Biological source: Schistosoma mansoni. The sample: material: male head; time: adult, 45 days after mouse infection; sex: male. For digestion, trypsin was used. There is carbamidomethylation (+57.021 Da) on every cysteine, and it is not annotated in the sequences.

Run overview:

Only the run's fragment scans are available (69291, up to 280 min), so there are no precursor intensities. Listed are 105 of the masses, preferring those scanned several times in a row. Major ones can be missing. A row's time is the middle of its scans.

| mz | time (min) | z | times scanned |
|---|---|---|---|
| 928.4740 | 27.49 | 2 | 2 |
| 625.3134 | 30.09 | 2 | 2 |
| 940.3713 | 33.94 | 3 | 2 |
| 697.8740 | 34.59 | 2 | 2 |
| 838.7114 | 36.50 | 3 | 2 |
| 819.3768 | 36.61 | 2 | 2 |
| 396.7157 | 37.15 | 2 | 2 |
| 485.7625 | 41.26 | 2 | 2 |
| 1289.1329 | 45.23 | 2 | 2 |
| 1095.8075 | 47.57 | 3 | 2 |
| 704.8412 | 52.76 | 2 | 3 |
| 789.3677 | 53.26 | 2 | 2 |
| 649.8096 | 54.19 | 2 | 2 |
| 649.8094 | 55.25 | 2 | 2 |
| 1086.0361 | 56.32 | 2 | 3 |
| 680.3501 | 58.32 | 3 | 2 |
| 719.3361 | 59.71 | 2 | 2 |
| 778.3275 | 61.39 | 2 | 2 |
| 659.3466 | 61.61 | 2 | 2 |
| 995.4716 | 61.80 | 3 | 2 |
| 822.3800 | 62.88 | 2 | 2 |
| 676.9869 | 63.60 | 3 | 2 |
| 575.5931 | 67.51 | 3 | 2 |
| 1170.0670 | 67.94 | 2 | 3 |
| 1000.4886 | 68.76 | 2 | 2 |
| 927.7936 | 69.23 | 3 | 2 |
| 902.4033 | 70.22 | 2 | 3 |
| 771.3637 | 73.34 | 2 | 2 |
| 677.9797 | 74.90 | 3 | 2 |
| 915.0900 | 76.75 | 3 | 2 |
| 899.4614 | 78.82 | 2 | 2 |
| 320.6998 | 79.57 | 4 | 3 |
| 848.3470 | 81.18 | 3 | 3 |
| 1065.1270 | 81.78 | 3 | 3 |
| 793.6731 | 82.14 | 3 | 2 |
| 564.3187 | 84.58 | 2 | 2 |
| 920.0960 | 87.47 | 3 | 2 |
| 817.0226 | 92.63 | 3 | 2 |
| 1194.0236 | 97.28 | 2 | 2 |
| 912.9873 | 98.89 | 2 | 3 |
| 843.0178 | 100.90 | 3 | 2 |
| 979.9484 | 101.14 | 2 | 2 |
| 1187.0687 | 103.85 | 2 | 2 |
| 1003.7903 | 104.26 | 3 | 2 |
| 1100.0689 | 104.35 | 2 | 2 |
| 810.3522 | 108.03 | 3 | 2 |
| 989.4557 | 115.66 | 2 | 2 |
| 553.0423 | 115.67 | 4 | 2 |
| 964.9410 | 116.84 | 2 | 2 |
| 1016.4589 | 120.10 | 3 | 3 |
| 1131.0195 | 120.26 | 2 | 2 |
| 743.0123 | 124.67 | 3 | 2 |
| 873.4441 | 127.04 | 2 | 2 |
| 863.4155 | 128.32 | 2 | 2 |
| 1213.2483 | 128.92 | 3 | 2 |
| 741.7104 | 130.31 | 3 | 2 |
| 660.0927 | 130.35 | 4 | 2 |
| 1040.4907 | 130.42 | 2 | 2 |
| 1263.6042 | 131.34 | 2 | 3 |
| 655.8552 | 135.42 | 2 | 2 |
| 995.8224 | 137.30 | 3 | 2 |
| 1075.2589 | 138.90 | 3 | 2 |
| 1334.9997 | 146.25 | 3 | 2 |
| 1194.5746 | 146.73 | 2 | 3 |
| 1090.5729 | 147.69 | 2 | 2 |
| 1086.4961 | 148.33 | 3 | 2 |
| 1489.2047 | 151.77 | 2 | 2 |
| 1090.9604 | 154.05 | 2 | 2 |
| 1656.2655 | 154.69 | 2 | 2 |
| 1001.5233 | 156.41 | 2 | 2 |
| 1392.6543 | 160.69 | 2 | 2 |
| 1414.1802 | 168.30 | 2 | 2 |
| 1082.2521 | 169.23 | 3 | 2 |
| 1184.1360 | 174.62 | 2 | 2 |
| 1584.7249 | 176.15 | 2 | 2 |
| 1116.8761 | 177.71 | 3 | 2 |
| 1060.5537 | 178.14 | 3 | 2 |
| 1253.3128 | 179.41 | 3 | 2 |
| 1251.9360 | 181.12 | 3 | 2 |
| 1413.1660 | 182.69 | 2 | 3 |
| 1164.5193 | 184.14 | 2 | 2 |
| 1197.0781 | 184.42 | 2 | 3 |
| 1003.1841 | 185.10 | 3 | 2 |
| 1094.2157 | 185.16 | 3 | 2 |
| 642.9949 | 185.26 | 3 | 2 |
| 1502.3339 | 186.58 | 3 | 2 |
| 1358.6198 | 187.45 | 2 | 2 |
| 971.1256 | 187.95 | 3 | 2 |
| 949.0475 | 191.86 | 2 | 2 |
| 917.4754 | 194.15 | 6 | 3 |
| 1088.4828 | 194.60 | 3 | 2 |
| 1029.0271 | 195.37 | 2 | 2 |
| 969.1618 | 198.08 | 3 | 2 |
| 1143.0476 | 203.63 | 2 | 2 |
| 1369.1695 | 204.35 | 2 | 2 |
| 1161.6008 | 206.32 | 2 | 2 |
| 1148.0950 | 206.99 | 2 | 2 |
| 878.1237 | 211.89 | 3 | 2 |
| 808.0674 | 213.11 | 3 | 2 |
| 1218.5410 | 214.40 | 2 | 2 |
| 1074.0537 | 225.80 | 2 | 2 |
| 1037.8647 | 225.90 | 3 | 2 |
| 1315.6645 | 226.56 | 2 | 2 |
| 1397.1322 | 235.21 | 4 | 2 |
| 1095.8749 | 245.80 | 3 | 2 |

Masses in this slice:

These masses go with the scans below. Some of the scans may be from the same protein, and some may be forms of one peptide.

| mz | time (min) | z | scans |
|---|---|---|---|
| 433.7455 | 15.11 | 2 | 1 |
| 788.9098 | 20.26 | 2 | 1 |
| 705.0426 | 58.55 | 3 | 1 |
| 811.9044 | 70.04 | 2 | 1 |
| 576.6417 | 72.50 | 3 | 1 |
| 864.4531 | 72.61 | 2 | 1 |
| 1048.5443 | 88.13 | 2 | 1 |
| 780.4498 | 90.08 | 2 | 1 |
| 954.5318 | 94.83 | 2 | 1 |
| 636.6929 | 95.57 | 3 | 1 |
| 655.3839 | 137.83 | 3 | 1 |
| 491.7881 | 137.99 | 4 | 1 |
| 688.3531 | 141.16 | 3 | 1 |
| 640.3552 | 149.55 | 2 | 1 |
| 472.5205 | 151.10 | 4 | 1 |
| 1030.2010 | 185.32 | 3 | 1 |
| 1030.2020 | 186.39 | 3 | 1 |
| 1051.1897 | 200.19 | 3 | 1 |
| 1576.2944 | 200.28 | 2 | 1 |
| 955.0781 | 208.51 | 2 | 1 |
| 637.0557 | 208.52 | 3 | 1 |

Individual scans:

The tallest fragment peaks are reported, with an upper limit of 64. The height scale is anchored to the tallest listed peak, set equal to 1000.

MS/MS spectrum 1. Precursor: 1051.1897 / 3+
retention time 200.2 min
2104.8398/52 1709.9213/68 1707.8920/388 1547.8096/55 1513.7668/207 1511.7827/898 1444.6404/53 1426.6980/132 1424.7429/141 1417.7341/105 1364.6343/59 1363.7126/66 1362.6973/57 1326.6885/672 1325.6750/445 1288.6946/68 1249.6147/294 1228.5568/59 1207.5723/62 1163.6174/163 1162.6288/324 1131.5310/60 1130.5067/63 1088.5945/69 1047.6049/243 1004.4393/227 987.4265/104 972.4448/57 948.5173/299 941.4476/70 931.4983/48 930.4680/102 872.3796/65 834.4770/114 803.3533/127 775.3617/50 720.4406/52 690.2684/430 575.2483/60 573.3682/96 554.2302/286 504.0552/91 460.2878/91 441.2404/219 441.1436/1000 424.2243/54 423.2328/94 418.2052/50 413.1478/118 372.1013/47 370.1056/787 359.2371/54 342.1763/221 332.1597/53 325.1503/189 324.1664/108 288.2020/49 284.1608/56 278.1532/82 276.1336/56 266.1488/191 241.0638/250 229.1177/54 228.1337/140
Call: QVNVPGAGYEDLSNPVSVYDVNNFLTALR (prob. 0.99)
Fragment matches:
- b_2+, 228.1337
- internal PVS-H2O, 266.1488
- internal PVS, 284.1608
- y_2+, 288.2020
- b_3-H2O+, 324.1664
- b_3-NH3+, 325.1503
- b_3+, 342.1763
- y_3+, 359.2371
- b_4-H2O+, 423.2328
- b_4-NH3+, 424.2243
- b_4+, 441.2404
- y_4+, 460.2878
- y_5+, 573.3682
- y_6+, 720.4406
- y_7+, 834.4770
- y_8-NH3+, 931.4983
- y_8+, 948.5173
- y_9+, 1047.6049
- b_11+, 1130.5067
- y_10+, 1162.6288
- y_11+, 1325.6750
- y_11+ M+1, 1326.6885
- y_12+, 1424.7429
- y_13+, 1511.7827
- y_15+, 1707.8920

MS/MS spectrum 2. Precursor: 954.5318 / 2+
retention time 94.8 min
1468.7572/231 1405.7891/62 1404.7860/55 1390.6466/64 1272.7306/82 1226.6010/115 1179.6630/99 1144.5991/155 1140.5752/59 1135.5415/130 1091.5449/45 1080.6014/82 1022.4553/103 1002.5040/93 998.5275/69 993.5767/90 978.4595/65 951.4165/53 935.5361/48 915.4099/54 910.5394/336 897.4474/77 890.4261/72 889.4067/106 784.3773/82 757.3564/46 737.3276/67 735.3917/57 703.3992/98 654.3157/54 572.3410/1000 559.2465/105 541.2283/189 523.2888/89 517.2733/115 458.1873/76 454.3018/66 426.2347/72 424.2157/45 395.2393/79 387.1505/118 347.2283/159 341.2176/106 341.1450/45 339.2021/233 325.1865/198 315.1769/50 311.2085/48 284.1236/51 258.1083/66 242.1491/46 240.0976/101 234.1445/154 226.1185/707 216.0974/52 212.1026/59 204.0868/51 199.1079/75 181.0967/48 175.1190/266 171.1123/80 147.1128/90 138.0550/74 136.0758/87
Call: KIPTPQVSM[+15.9949]PQIPQISK (prob. 0.90)
Fragment matches:
- y_1+, 147.1128
- y_2+, 234.1445
- internal PQV, 325.1865
- internal PQI, 339.2021
- y_3+, 347.2283
- internal PTPQ, 424.2157
- internal TPQV, 426.2347
- internal PTPQV, 523.2888
- y_5+, 572.3410
- y_8+, 910.5394
- y_9-CH4SO+, 993.5767
- b_9+, 998.5275
- y_10-CH4SO+, 1080.6014
- y_10+, 1144.5991
- b_12-CH4SO+, 1272.7306
- y_13-CH4SO+, 1404.7860
- y_13-CH4SO+ M+1, 1405.7891

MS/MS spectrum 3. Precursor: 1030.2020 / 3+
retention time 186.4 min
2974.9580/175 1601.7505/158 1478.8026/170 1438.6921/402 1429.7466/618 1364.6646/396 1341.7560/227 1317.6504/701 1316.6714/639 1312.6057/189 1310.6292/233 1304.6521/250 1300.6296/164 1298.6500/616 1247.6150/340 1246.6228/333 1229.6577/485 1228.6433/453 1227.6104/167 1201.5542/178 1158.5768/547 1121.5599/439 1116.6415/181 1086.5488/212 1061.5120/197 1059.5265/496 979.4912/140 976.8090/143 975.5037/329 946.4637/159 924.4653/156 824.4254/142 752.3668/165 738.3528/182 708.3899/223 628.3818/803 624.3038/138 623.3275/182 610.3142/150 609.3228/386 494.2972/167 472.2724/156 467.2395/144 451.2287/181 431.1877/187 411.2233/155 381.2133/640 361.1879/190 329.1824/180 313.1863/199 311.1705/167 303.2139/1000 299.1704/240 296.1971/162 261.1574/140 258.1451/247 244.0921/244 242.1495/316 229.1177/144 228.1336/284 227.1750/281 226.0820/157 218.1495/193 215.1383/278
Call: ALQYFIEHGVSALPVVDQDGQLVDIYAK (prob. 0.90)
Fragment matches:
- y_2+, 218.1495
- internal VSA, 258.1451
- internal PVV, 296.1971
- internal GQL, 299.1704
- b_3+, 313.1863
- y_3+, 381.2133
- internal PVVD, 411.2233
- y_4+, 494.2972
- y_5+, 609.3228
- y_6+, 708.3899
- b_18-H2O++, 975.5037
- b_9+, 1059.5265
- b_11-H2O+, 1227.6104
- b_12-H2O+, 1298.6500
- b_12+, 1316.6714
- y_12+, 1364.6646
- b_13+, 1429.7466

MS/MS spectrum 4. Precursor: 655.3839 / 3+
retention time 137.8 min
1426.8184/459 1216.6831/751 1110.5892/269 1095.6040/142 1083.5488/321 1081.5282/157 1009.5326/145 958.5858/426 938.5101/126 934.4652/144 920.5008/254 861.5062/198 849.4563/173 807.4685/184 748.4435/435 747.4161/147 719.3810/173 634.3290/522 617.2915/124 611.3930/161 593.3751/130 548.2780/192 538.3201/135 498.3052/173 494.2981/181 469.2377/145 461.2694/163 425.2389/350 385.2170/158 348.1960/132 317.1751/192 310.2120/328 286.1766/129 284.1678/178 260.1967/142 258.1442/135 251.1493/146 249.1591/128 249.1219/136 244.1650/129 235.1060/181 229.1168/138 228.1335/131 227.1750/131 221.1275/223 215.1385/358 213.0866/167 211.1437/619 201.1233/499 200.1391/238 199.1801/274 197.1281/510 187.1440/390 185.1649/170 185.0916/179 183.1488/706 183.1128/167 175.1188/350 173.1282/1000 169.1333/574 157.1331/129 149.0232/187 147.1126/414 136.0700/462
Call: LPVIDPISGNPLHILTHK (prob. 0.98)
Fragment matches:
- y_1+, 147.1126
- a_2+, 183.1488
- b_2+, 211.1437
- internal ISG, 258.1442
- y_2+, 284.1678
- b_3+, 310.2120
- y_3+, 385.2170
- internal PVID, 425.2389
- internal PISGN, 469.2377
- y_4+, 498.3052
- b_5+, 538.3201
- y_5-H2O+, 593.3751
- y_5+, 611.3930
- y_6+, 748.4435
- y_8+, 958.5858
- b_12+, 1216.6831
- y_13+, 1426.8184

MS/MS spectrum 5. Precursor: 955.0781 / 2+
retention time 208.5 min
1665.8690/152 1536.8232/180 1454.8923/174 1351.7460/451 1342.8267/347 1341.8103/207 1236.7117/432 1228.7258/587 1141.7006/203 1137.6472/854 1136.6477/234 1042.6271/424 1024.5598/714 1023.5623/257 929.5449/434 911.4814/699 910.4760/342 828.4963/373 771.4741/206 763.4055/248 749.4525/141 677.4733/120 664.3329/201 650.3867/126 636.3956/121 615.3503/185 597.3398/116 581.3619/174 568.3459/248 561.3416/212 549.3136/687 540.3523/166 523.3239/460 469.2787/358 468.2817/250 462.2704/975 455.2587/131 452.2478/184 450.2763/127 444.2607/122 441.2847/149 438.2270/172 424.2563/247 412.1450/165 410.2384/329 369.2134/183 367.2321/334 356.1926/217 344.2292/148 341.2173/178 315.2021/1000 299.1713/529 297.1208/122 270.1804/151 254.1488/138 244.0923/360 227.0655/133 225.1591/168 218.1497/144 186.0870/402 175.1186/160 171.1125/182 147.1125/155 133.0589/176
Call: VGLGQLISVITGPLVFPAK (prob. 0.99)
Fragment matches:
- y_1+, 147.1125
- y_2+, 218.1497
- b_3+, 270.1804
- internal LGQ, 299.1713
- y_3+, 315.2021
- internal GLGQ, 356.1926
- internal GPLV, 367.2321
- internal ITGP, 369.2134
- y_4-H2O+, 444.2607
- b_5+, 455.2587
- y_4+, 462.2704
- a_6+, 540.3523
- y_5+, 561.3416
- b_6+, 568.3459
- y_7+, 771.4741
- y_8+, 828.4963
- y_9+, 929.5449
- y_10+, 1042.6271
- y_11+, 1141.7006
- y_12+, 1228.7258
- y_13+, 1341.8103
- y_14+, 1454.8923
Another precursor seems to contribute: DQEGQDVLLFVDNIFR (2+, m/z 954.48): y_1+ 175.1186, b_2+ 244.0923, y_4+ 549.3136, y_6+ 763.4055, y_7+ 910.4760, y_8+ 1023.5623, y_9+ 1136.6477

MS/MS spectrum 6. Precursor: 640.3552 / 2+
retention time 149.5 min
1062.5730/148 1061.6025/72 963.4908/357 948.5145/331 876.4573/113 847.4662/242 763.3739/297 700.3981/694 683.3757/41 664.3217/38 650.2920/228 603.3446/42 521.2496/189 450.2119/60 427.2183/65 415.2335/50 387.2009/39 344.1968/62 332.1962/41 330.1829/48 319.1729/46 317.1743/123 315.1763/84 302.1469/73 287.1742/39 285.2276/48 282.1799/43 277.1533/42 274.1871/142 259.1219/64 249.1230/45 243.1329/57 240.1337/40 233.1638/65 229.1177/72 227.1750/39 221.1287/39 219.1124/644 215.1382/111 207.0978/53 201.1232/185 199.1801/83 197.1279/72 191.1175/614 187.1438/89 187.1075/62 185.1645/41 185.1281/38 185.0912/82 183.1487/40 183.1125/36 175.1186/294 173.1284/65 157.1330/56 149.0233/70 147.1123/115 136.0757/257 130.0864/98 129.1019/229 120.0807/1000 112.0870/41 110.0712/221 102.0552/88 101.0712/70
Call: AFLTFPSLEVR (prob. 0.99)
Fragment matches:
- imm. E, 102.0552
- imm. R-NH3, 112.0870
- imm. F, 120.0807
- internal SL-CO, 173.1284
- y_1+, 175.1186
- internal SL-H2O, 183.1125
- internal PS, 185.0912
- internal LT-CO, 187.1438
- a_2+, 191.1175
- internal LT-H2O, 197.1279
- internal SL, 201.1232
- internal LT, 215.1382
- b_2+, 219.1124
- internal TF-CO, 221.1287
- internal EV, 229.1177
- internal LE, 243.1329
- internal TF, 249.1230
- y_2+, 274.1871
- b_3+, 332.1962
- b_4-H2O+, 415.2335
- internal PSLE, 427.2183
- y_5+, 603.3446
- y_6-NH3+, 683.3757
- y_6+, 700.3981
- y_7+, 847.4662
- y_8+, 948.5145
- y_9+, 1061.6025
Another precursor seems to contribute: FAVSLLEAMSGR (2+, m/z 640.84): y_3+ 319.1729, y_4+ 450.2119, y_5+ 521.2496, y_6+ 650.2920, y_7+ 763.3739, y_8+ 876.4573, y_9+ 963.4908

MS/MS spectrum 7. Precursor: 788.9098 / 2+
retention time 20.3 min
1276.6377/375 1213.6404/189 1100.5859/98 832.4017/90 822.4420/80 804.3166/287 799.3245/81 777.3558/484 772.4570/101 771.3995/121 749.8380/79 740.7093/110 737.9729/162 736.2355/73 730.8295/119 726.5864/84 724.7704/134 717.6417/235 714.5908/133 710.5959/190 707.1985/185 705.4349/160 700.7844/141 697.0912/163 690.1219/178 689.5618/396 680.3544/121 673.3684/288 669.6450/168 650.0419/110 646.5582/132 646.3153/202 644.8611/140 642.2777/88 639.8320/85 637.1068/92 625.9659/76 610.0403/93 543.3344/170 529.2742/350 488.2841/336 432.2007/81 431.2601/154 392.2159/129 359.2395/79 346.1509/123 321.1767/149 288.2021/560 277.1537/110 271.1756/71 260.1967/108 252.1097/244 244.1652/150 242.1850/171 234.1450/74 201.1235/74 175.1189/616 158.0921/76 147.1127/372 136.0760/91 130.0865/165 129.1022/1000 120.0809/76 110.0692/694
Call: EPHNTTGLVVHASSK (prob. 0.90)
Fragment matches:
- imm. H, 110.0692
- y_1-H2O+, 129.1022
- y_1-NH3+, 130.0865
- y_1+, 147.1127
- y_2+, 234.1450
- y_3+, 321.1767
- b_3-H2O+, 346.1509
- y_4+, 392.2159
- y_5+, 529.2742
- b_8-H2O+, 832.4017
- y_12+, 1213.6404

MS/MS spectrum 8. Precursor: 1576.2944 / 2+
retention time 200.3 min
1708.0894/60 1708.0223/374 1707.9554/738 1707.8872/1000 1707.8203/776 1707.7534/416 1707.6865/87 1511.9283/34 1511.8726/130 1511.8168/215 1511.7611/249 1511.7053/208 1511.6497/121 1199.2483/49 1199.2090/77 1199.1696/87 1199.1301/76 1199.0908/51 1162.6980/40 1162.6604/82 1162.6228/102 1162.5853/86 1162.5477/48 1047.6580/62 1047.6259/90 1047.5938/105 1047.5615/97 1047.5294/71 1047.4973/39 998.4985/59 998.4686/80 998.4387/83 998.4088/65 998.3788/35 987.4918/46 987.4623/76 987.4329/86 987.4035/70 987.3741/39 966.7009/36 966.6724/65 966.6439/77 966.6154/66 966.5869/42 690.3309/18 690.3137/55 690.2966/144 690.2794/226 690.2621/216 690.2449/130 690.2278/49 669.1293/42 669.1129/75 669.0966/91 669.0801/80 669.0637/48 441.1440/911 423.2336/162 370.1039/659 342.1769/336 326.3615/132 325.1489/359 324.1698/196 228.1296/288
The same neutral mass as scan 1, at another charge and at about the same time. The peaks in common include scan 1's b_3+, y_9+, y_10+ and y_15+.
Call: QVNVPGAGYEDLSNPVSVYDVNNFLTALR (prob. 0.60)
Fragment matches:
- b_3-H2O+, 324.1698
- b_3-NH3+, 325.1489
- b_3+, 342.1769
- b_4-H2O+, 423.2336
- b_10-NH3+, 998.4686
- y_9+, 1047.5938
- y_10+, 1162.6228
- y_15+, 1707.8872

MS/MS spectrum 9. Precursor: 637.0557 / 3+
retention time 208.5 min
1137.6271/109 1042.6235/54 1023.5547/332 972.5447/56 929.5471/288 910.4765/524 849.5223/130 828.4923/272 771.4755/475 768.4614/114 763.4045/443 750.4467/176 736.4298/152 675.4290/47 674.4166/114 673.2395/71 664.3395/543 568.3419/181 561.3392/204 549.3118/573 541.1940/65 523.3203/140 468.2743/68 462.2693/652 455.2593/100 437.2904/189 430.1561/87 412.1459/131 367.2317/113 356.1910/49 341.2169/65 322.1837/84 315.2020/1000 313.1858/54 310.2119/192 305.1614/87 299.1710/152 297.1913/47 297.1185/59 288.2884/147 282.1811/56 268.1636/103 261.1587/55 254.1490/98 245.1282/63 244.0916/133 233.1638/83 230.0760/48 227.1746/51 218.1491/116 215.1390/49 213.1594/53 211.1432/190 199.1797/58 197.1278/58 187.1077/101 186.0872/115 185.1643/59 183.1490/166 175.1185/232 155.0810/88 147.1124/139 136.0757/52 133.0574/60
Same neutral mass as scan 5, at another charge and at about the same time. Recurring here: that scan's y_2+, y_3+, y_4+, y_5+, y_7+, y_8+, y_9+ and y_10+.
Call: VGLGQLISVITGPLVFPAK (prob. 0.99)
Fragment matches:
- y_1+, 147.1124
- y_2+, 218.1491
- internal GPL, 268.1636
- y_3-H2O+, 297.1913
- internal LGQ, 299.1710
- internal PLV, 310.2119
- y_3+, 315.2020
- internal GLGQ, 356.1910
- internal GPLV, 367.2317
- b_5+, 455.2593
- y_4+, 462.2693
- y_5+, 561.3392
- b_6+, 568.3419
- y_6+, 674.4166
- b_8-H2O+, 750.4467
- b_8+, 768.4614
- y_7+, 771.4755
- y_8+, 828.4923
- b_9-H2O+, 849.5223
- y_9+, 929.5471
- y_10+, 1042.6235
Another precursor seems to contribute: DQEGQDVLLFVDNIFR (3+, m/z 636.65): y_1+ 175.1185, b_2+ 244.0916, y_2+ 322.1837, b_4+ 430.1561, y_4+ 549.3118, y_5+ 664.3395, b_6+ 673.2395, y_6+ 763.4045, y_7+ 910.4765, y_8+ 1023.5547

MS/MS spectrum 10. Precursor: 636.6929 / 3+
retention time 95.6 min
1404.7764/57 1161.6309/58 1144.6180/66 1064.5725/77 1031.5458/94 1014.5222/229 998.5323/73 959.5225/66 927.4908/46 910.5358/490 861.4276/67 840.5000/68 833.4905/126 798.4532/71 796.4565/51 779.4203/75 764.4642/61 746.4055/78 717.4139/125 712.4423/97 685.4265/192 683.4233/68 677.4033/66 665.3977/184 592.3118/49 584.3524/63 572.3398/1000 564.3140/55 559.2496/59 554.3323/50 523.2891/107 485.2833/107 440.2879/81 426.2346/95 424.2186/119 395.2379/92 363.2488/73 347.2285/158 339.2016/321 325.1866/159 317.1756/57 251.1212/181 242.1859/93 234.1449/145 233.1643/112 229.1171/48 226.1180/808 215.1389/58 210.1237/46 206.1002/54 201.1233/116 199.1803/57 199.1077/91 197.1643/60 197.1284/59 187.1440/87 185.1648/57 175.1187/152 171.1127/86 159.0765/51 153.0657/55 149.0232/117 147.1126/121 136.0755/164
Same neutral mass as scan 2, at another charge. The peaks in common include that scan's b_9+, y_1+, y_2+, y_3+, y_5+ and y_8+.
Call: KIPTPQVSM[+15.9949]PQIPQISK (prob. 0.99)
Fragment matches:
- y_1+, 147.1126
- y_2+, 234.1449
- b_2+, 242.1859
- internal PQV, 325.1866
- internal PQI, 339.2016
- y_3+, 347.2285
- internal PTPQ, 424.2186
- internal TPQV, 426.2346
- b_4+, 440.2879
- internal PTPQV, 523.2891
- y_5-H2O+, 554.3323
- internal PQIPQ, 564.3140
- y_5+, 572.3398
- b_6+, 665.3977
- y_6+, 685.4265
- b_7+, 764.4642
- y_7-NH3+, 796.4565
- b_8-H2O+, 833.4905
- y_8+, 910.5358
- b_9+, 998.5323
- y_13-CH4SO+, 1404.7764

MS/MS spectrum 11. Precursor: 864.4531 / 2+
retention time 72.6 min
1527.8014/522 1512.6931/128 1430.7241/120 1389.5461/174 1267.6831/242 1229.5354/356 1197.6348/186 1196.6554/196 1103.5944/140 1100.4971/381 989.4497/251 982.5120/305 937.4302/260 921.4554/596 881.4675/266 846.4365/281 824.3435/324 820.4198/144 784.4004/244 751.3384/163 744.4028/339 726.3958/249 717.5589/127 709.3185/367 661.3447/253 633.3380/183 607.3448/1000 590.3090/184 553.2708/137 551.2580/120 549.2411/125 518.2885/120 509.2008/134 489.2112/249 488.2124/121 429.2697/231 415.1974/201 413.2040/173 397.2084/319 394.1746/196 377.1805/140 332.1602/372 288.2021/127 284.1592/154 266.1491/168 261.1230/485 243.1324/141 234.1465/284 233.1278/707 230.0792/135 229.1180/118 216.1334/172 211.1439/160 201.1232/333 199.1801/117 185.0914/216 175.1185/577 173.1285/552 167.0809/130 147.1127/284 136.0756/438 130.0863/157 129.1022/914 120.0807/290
Call: SLPYATLTHHPLYSK (prob. 0.90)
Fragment matches:
- y_1-H2O+, 129.1022
- y_1-NH3+, 130.0863
- imm. Y, 136.0756
- y_1+, 147.1127
- a_2+, 173.1285
- b_2+, 201.1232
- y_2-H2O+, 216.1334
- y_2+, 234.1465
- internal PYA, 332.1602
- y_3+, 397.2084
- y_5+, 607.3448
- y_6-H2O+, 726.3958
- y_6+, 744.4028
- y_7+, 881.4675
- y_8+, 982.5120
- y_10+, 1196.6554
- y_11+, 1267.6831
- y_12+, 1430.7241
- y_13+, 1527.8014
Another precursor seems to contribute: SKPSVEYIDSLDSCK (2+, m/z 864.41): y_3+ 394.1746, y_4+ 509.2008, y_6+ 709.3185, y_7+ 824.3435, y_8+ 937.4302, y_9+ 1100.4971, y_10+ 1229.5354, y_13+ 1512.6931

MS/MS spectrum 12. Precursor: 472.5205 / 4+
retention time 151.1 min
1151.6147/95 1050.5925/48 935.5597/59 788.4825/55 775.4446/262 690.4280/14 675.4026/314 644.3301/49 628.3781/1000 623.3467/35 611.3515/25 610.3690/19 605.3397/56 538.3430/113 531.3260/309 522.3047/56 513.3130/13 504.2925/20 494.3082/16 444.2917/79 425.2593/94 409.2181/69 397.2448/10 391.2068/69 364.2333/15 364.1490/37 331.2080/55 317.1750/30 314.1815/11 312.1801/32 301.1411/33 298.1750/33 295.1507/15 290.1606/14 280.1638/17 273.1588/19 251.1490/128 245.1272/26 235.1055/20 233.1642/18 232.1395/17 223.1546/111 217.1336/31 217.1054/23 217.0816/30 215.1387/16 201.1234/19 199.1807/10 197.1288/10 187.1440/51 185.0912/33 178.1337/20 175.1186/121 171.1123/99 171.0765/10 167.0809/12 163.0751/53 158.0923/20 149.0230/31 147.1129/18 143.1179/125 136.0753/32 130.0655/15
Call: HIGTLTITDFIHILHR (prob. 0.99)
Fragment matches:
- y_1-NH3+, 158.0923
- y_1+, 175.1186
- a_2+, 223.1546
- b_2+, 251.1490
- b_3-H2O+, 290.1606
- y_2-NH3+, 295.1507
- y_2+, 312.1801
- internal TDF, 364.1490
- internal IHI, 364.2333
- b_4-H2O+, 391.2068
- b_4+, 409.2181
- y_3+, 425.2593
- a_5+, 494.3082
- b_5-H2O+, 504.2925
- b_5+, 522.3047
- y_4+, 538.3430
- b_6-H2O+, 605.3397
- b_6+, 623.3467
- y_5+, 675.4026
- y_6+, 788.4825
- y_7+, 935.5597
- y_8+, 1050.5925
- y_9+, 1151.6147

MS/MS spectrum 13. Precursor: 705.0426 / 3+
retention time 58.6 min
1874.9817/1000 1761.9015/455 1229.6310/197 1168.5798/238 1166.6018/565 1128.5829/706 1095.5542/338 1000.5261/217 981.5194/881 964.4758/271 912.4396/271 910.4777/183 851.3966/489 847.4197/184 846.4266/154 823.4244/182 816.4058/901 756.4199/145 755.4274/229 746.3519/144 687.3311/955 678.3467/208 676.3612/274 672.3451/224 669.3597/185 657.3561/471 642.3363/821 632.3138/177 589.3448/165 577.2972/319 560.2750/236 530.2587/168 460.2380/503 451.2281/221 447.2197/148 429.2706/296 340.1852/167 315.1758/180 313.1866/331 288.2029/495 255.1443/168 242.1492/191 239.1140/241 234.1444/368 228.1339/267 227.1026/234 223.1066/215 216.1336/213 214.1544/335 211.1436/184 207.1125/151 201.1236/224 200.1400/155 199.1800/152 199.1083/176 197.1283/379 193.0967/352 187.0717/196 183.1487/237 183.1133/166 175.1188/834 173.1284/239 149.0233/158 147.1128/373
Call: QLLNNSTITPSKPSATPESK (prob. 0.90)
Fragment matches:
- y_1+, 147.1128
- a_2+, 214.1544
- y_2-H2O+, 216.1336
- y_2+, 234.1444
- b_2+, 242.1492
- y_4+, 460.2380
- y_8+, 816.4058
- y_11+, 1128.5829
- y_12+, 1229.6310

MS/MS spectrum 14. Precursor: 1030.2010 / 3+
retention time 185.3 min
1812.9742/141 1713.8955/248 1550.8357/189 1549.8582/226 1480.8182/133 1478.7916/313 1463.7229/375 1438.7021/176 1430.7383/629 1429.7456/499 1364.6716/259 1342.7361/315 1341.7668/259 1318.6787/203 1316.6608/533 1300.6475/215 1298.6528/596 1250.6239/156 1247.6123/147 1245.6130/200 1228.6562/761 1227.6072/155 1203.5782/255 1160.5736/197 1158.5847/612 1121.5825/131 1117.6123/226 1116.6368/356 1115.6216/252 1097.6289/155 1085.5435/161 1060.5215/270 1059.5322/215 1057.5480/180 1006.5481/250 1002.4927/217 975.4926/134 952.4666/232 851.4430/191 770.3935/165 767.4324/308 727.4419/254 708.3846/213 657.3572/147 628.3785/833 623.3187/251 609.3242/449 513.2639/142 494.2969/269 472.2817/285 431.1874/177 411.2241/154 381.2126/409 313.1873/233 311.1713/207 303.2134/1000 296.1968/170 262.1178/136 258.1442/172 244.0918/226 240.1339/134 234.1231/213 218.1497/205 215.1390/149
Same precursor as scan 3. Shared peaks include scan 3's b_12+, b_13+, y_2+, y_3+, y_4+, y_5+, y_6+ and y_12+.
Call: ALQYFIEHGVSALPVVDQDGQLVDIYAK (prob. 0.99)
Fragment matches:
- y_2+, 218.1497
- internal VSA-H2O, 240.1339
- internal VSA, 258.1442
- internal PVV, 296.1968
- b_3+, 313.1873
- y_3+, 381.2126
- internal PVVD, 411.2241
- y_4+, 494.2969
- y_5+, 609.3242
- b_5+, 623.3187
- y_6+, 708.3846
- b_8+, 1002.4927
- y_9+, 1006.5481
- b_9+, 1059.5322
- y_10+, 1121.5825
- b_10+, 1158.5847
- b_11-H2O+, 1227.6072
- b_11+, 1245.6130
- b_12-H2O+, 1298.6528
- b_12+, 1316.6608
- y_12+, 1364.6716
- b_13+, 1429.7456
- b_13+ M+1, 1430.7383
- y_13+, 1463.7229

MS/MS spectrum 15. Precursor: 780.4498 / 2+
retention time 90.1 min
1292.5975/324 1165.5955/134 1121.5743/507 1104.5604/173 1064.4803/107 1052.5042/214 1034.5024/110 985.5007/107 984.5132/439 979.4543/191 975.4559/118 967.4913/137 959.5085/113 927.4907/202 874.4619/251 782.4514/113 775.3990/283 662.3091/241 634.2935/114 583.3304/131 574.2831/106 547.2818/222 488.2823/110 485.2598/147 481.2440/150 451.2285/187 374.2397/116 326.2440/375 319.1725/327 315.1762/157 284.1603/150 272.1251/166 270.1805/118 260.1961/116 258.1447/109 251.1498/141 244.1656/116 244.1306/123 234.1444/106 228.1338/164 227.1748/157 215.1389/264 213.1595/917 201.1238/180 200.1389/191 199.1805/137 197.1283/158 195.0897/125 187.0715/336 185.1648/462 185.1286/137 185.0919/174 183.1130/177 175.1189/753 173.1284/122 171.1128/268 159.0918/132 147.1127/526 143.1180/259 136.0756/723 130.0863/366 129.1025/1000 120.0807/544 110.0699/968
Call: VLILHGPDNLNNLK (prob. 0.99)
Fragment matches:
- imm. H, 110.0699
- y_1-H2O+, 129.1025
- y_1-NH3+, 130.0863
- y_1+, 147.1127
- a_2+, 185.1648
- b_2+, 213.1595
- y_2+, 260.1961
- b_3+, 326.2440
- y_3+, 374.2397
- y_4+, 488.2823
- y_8+, 927.4907
- y_9-NH3+, 967.4913
- y_9+, 984.5132
- y_10+, 1121.5743

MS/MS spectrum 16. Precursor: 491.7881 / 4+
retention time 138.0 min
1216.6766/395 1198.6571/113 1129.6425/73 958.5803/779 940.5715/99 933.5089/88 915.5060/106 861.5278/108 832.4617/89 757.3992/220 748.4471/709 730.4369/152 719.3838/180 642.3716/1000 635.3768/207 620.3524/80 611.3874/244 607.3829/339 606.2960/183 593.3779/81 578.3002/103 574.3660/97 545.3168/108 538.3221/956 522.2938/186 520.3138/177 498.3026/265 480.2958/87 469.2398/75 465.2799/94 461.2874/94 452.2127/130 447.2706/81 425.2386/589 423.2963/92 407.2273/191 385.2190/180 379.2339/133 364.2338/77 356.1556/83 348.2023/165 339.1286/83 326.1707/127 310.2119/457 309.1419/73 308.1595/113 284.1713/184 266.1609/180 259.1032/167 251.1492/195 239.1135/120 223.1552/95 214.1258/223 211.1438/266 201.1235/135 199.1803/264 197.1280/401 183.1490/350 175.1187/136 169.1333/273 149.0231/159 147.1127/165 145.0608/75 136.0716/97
Same neutral mass as scan 4, at another charge and at about the same time. Shared peaks include scan 4's b_3+, b_5+, y_1+, y_2+, y_3+, y_4+, y_5+ and y_8+.
Call: LPVIDPISGNPLHILTHK (prob. 0.99)
Fragment matches:
- internal SG, 145.0608
- y_1+, 147.1127
- internal PV-CO, 169.1333
- a_2+, 183.1490
- internal PV, 197.1280
- internal IS, 201.1235
- b_2+, 211.1438
- internal LH-CO, 223.1552
- internal TH, 239.1135
- internal LH, 251.1492
- internal SGN, 259.1032
- y_2-H2O+, 266.1609
- y_2+, 284.1713
- b_3+, 310.2119
- internal IDP, 326.1707
- internal PLH, 348.2023
- internal SGNP, 356.1556
- internal LHI, 364.2338
- y_3+, 385.2190
- b_4+, 423.2963
- internal PVID, 425.2386
- internal PLHI, 461.2874
- internal HILT, 465.2799
- internal PISGN, 469.2398
- y_4-H2O+, 480.2958
- y_4+, 498.3026
- b_5-H2O+, 520.3138
- internal PVIDP, 522.2938
- b_5+, 538.3221
- internal PLHIL, 574.3660
- y_5-H2O+, 593.3779
- a_6+, 607.3829
- y_5+, 611.3874
- b_6+, 635.3768
- y_7+, 861.5278
- y_8-H2O+, 940.5715
- y_8+, 958.5803
- y_10+, 1129.6425
- y_11-H2O+, 1198.6571

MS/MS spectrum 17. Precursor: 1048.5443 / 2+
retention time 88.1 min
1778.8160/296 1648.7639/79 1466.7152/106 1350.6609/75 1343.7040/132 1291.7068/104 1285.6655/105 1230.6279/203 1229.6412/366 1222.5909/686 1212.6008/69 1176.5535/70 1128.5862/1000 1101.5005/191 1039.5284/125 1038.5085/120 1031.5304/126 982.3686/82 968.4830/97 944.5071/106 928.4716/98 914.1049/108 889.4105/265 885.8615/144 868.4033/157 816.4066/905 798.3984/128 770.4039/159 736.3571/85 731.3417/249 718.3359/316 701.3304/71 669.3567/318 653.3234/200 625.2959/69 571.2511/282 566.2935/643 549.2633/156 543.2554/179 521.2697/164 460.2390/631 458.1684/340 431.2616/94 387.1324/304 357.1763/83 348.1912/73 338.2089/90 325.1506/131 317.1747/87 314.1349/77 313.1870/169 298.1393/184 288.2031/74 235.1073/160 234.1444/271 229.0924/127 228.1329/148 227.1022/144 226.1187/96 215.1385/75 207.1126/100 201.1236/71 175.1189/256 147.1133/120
Relative to scan 13, this peptide measures about 17.03 Da lighter. Shared peaks include that scan's y_1+, y_2+, y_4+, y_8+, y_11+ and y_12+.
Call: [-17.0265]-QLLNNSTITPSKPSATPESK (prob. 0.99)
Fragment matches:
- y_1+, 147.1133
- b_2-H2O+, 207.1126
- internal TI, 215.1385
- internal PE, 227.1022
- internal LN, 228.1329
- internal NN, 229.0924
- y_2+, 234.1444
- internal PSK, 313.1870
- internal PES, 314.1349
- b_3+, 338.2089
- internal PSAT, 357.1763
- y_4+, 460.2390
- b_5-NH3+, 549.2633
- b_5+, 566.2935
- b_6+, 653.3234
- b_7-H2O+, 736.3571
- y_8-H2O+, 798.3984
- y_8+, 816.4066
- y_9+, 944.5071
- y_10+, 1031.5304
- precursor-H2O++, 1039.5284
- y_11+, 1128.5862
- y_12-NH3+, 1212.6008
- y_12+, 1229.6412

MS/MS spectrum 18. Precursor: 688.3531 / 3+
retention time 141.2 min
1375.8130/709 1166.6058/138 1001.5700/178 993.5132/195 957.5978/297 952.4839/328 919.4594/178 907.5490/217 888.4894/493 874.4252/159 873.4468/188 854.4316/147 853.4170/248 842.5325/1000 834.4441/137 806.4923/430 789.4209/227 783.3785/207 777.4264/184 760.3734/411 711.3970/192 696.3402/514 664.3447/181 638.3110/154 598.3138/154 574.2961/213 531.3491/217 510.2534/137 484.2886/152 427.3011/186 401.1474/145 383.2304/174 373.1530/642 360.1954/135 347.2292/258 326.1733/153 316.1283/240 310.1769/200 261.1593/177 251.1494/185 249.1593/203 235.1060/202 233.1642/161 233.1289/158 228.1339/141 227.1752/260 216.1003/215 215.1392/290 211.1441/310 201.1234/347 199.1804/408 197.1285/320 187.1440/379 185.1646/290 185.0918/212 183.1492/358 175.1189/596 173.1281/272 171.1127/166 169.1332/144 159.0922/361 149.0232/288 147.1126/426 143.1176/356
Call: YLHIHLSELPYPSFMSK at M+1 (prob. 0.40)
Fragment matches:
- y_1+, 147.1126
- a_2+, 249.1593
- b_5+, 664.3447
- y_6+, 696.3402
- b_6+, 777.4264
- b_8+, 993.5132

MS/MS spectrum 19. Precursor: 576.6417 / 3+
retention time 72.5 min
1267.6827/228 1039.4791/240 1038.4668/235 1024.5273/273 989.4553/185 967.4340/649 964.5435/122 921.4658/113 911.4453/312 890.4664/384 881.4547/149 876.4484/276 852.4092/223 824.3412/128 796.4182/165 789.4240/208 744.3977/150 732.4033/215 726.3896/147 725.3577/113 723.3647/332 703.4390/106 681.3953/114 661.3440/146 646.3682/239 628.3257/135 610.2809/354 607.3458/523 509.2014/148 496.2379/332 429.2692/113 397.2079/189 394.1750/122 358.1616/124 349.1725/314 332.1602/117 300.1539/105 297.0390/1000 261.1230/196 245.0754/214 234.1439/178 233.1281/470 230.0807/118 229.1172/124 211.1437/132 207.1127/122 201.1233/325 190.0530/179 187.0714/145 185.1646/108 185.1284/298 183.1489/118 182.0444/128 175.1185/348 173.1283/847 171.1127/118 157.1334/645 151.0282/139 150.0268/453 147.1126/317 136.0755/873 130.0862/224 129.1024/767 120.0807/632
Same neutral mass as scan 11, in a different charge state and at about the same time. The peaks in common include scan 11's b_2+, y_1+, y_2+, y_3+, y_5+, y_6+, y_7+ and y_11+.
Call: SLPYATLTHHPLYSK (prob. 0.99)
Fragment matches:
- y_1-H2O+, 129.1024
- y_1-NH3+, 130.0862
- imm. Y, 136.0755
- y_1+, 147.1126
- a_2+, 173.1283
- b_2+, 201.1233
- y_2+, 234.1439
- internal PYA, 332.1602
- y_3+, 397.2079
- y_5+, 607.3458
- y_6-H2O+, 726.3896
- y_6+, 744.3977
- y_7+, 881.4547
- y_11+, 1267.6827

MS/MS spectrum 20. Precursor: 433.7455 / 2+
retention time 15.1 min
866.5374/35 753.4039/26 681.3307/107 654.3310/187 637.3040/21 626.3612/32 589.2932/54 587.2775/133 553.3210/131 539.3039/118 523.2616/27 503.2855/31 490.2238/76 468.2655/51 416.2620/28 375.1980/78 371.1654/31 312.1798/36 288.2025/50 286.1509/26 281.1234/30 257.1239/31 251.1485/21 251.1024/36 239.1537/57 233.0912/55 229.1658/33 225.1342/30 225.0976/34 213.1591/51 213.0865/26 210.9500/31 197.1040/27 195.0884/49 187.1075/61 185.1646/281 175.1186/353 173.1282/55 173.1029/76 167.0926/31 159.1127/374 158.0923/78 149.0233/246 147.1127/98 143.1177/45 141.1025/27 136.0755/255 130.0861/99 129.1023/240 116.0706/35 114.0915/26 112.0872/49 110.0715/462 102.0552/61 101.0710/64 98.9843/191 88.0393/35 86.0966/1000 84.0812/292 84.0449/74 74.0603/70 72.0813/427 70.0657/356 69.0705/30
Call: IVDAGVHR (prob. 0.99)
Fragment matches:
- imm. V, 72.0813
- imm. L/I, 86.0966
- imm. D, 88.0393
- imm. H, 110.0715
- imm. R-NH3, 112.0872
- y_1-NH3+, 158.0923
- y_1+, 175.1186
- a_2+, 185.1646
- b_2+, 213.1591
- y_2+, 312.1798
- y_4+, 468.2655
- y_5+, 539.3039
- y_6-NH3+, 637.3040
- y_6+, 654.3310
- y_7+, 753.4039

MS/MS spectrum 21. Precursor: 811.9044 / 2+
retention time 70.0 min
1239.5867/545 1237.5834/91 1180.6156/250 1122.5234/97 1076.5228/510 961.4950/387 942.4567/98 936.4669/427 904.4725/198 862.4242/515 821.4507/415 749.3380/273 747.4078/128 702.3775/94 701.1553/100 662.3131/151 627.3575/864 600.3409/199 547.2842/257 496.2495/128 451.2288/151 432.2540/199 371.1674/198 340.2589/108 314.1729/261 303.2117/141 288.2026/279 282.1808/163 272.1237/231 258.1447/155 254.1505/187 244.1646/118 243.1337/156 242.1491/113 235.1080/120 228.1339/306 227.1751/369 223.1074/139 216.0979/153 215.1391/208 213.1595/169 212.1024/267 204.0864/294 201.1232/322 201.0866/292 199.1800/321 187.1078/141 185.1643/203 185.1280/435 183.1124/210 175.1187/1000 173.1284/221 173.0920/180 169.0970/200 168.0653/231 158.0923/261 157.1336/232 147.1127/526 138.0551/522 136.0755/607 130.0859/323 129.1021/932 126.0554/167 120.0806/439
Call: VSISNWDGHPNQLR (prob. 0.99)
Fragment matches:
- y_1-NH3+, 158.0923
- b_2-H2O+, 169.0970
- y_1+, 175.1187
- b_2+, 187.1078
- b_3-H2O+, 282.1808
- y_2+, 288.2026
- y_5+, 627.3575
- y_11++, 662.3131
- y_8+, 936.4669

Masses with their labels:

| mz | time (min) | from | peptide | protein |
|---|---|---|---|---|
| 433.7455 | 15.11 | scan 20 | IVDAGVHR | 5'-amp-activated protein kinase gamma-2 non-catalytic subunit transcript variant 2 (A0A3Q0KBF7) |
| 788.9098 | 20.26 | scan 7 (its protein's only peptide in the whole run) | EPHNTTGLVVHASSK | Large ribosomal subunit protein uL18m (A0A3Q0KU59) (rests on one peptide) |
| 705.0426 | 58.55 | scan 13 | QLLNNSTITPSKPSATPESK | RRM domain-containing protein (A0A5K4EZF5) |
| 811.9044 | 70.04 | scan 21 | VSISNWDGHPNQLR | RRM domain-containing protein (A0A5K4EZF5) |
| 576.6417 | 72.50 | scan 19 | SLPYATLTHHPLYSK | HSac2 domain-containing protein (G4VTM0) |
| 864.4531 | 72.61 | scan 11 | SLPYATLTHHPLYSK | HSac2 domain-containing protein (G4VTM0) |
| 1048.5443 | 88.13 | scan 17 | [-17.0265]-QLLNNSTITPSKPSATPESK | RRM domain-containing protein (A0A5K4EZF5) |
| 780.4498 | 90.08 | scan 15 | VLILHGPDNLNNLK | RRM domain-containing protein (A0A5K4EZF5) |
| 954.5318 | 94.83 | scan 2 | KIPTPQVSM[+15.9949]PQIPQISK | HSac2 domain-containing protein (G4VTM0) |
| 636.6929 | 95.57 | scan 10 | KIPTPQVSM[+15.9949]PQIPQISK | HSac2 domain-containing protein (G4VTM0) |
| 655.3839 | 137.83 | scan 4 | LPVIDPISGNPLHILTHK | 5'-amp-activated protein kinase gamma-2 non-catalytic subunit transcript variant 2 (A0A3Q0KBF7) |
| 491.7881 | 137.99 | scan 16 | LPVIDPISGNPLHILTHK | 5'-amp-activated protein kinase gamma-2 non-catalytic subunit transcript variant 2 (A0A3Q0KBF7) |
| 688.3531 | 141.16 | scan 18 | YLHIHLSELPYPSFMSK at M+1 (only a guess) | 5'-amp-activated protein kinase gamma-2 non-catalytic subunit transcript variant 2 (A0A3Q0KBF7), if the peptide is right |
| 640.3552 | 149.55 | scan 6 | AFLTFPSLEVR | RRM domain-containing protein (A0A5K4EZF5) |
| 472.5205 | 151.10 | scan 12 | HIGTLTITDFIHILHR | 5'-amp-activated protein kinase gamma-2 non-catalytic subunit transcript variant 2 (A0A3Q0KBF7) |
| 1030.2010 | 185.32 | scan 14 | ALQYFIEHGVSALPVVDQDGQLVDIYAK | 5'-amp-activated protein kinase gamma-2 non-catalytic subunit transcript variant 2 (A0A3Q0KBF7) |
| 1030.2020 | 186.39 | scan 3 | ALQYFIEHGVSALPVVDQDGQLVDIYAK | 5'-amp-activated protein kinase gamma-2 non-catalytic subunit transcript variant 2 (A0A3Q0KBF7) |
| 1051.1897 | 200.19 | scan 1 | QVNVPGAGYEDLSNPVSVYDVNNFLTALR | HSac2 domain-containing protein (G4VTM0) |
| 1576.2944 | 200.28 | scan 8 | QVNVPGAGYEDLSNPVSVYDVNNFLTALR (uncertain) | HSac2 domain-containing protein (G4VTM0), if the peptide is right |
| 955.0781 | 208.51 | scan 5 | VGLGQLISVITGPLVFPAK | HSac2 domain-containing protein (G4VTM0) |
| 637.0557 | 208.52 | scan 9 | VGLGQLISVITGPLVFPAK | HSac2 domain-containing protein (G4VTM0) |

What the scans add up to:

- Scans 1, 2, 5, 9, 10, 11 and 19: 4 peptides of HSac2 domain-containing protein (G4VTM0). These scans cover residues 9-25, 111-129, 162-176 and 184-212 of its 255 residues. Scan 8 may belong here too.
- Scans 3, 4, 12, 14, 16 and 20: 4 peptides of 5'-amp-activated protein kinase gamma-2 non-catalytic subunit transcript variant 2 (A0A3Q0KBF7). These scans cover residues 103-118, 173-190, 236-263 and 312-319 of its 353 residues. Scan 18 may belong here too.
- Scans 6, 13, 15, 17 and 21: 4 peptides of RRM domain-containing protein (A0A5K4EZF5). These scans cover residues 8-27, 211-224, 377-390 and 408-418 of its 693 residues.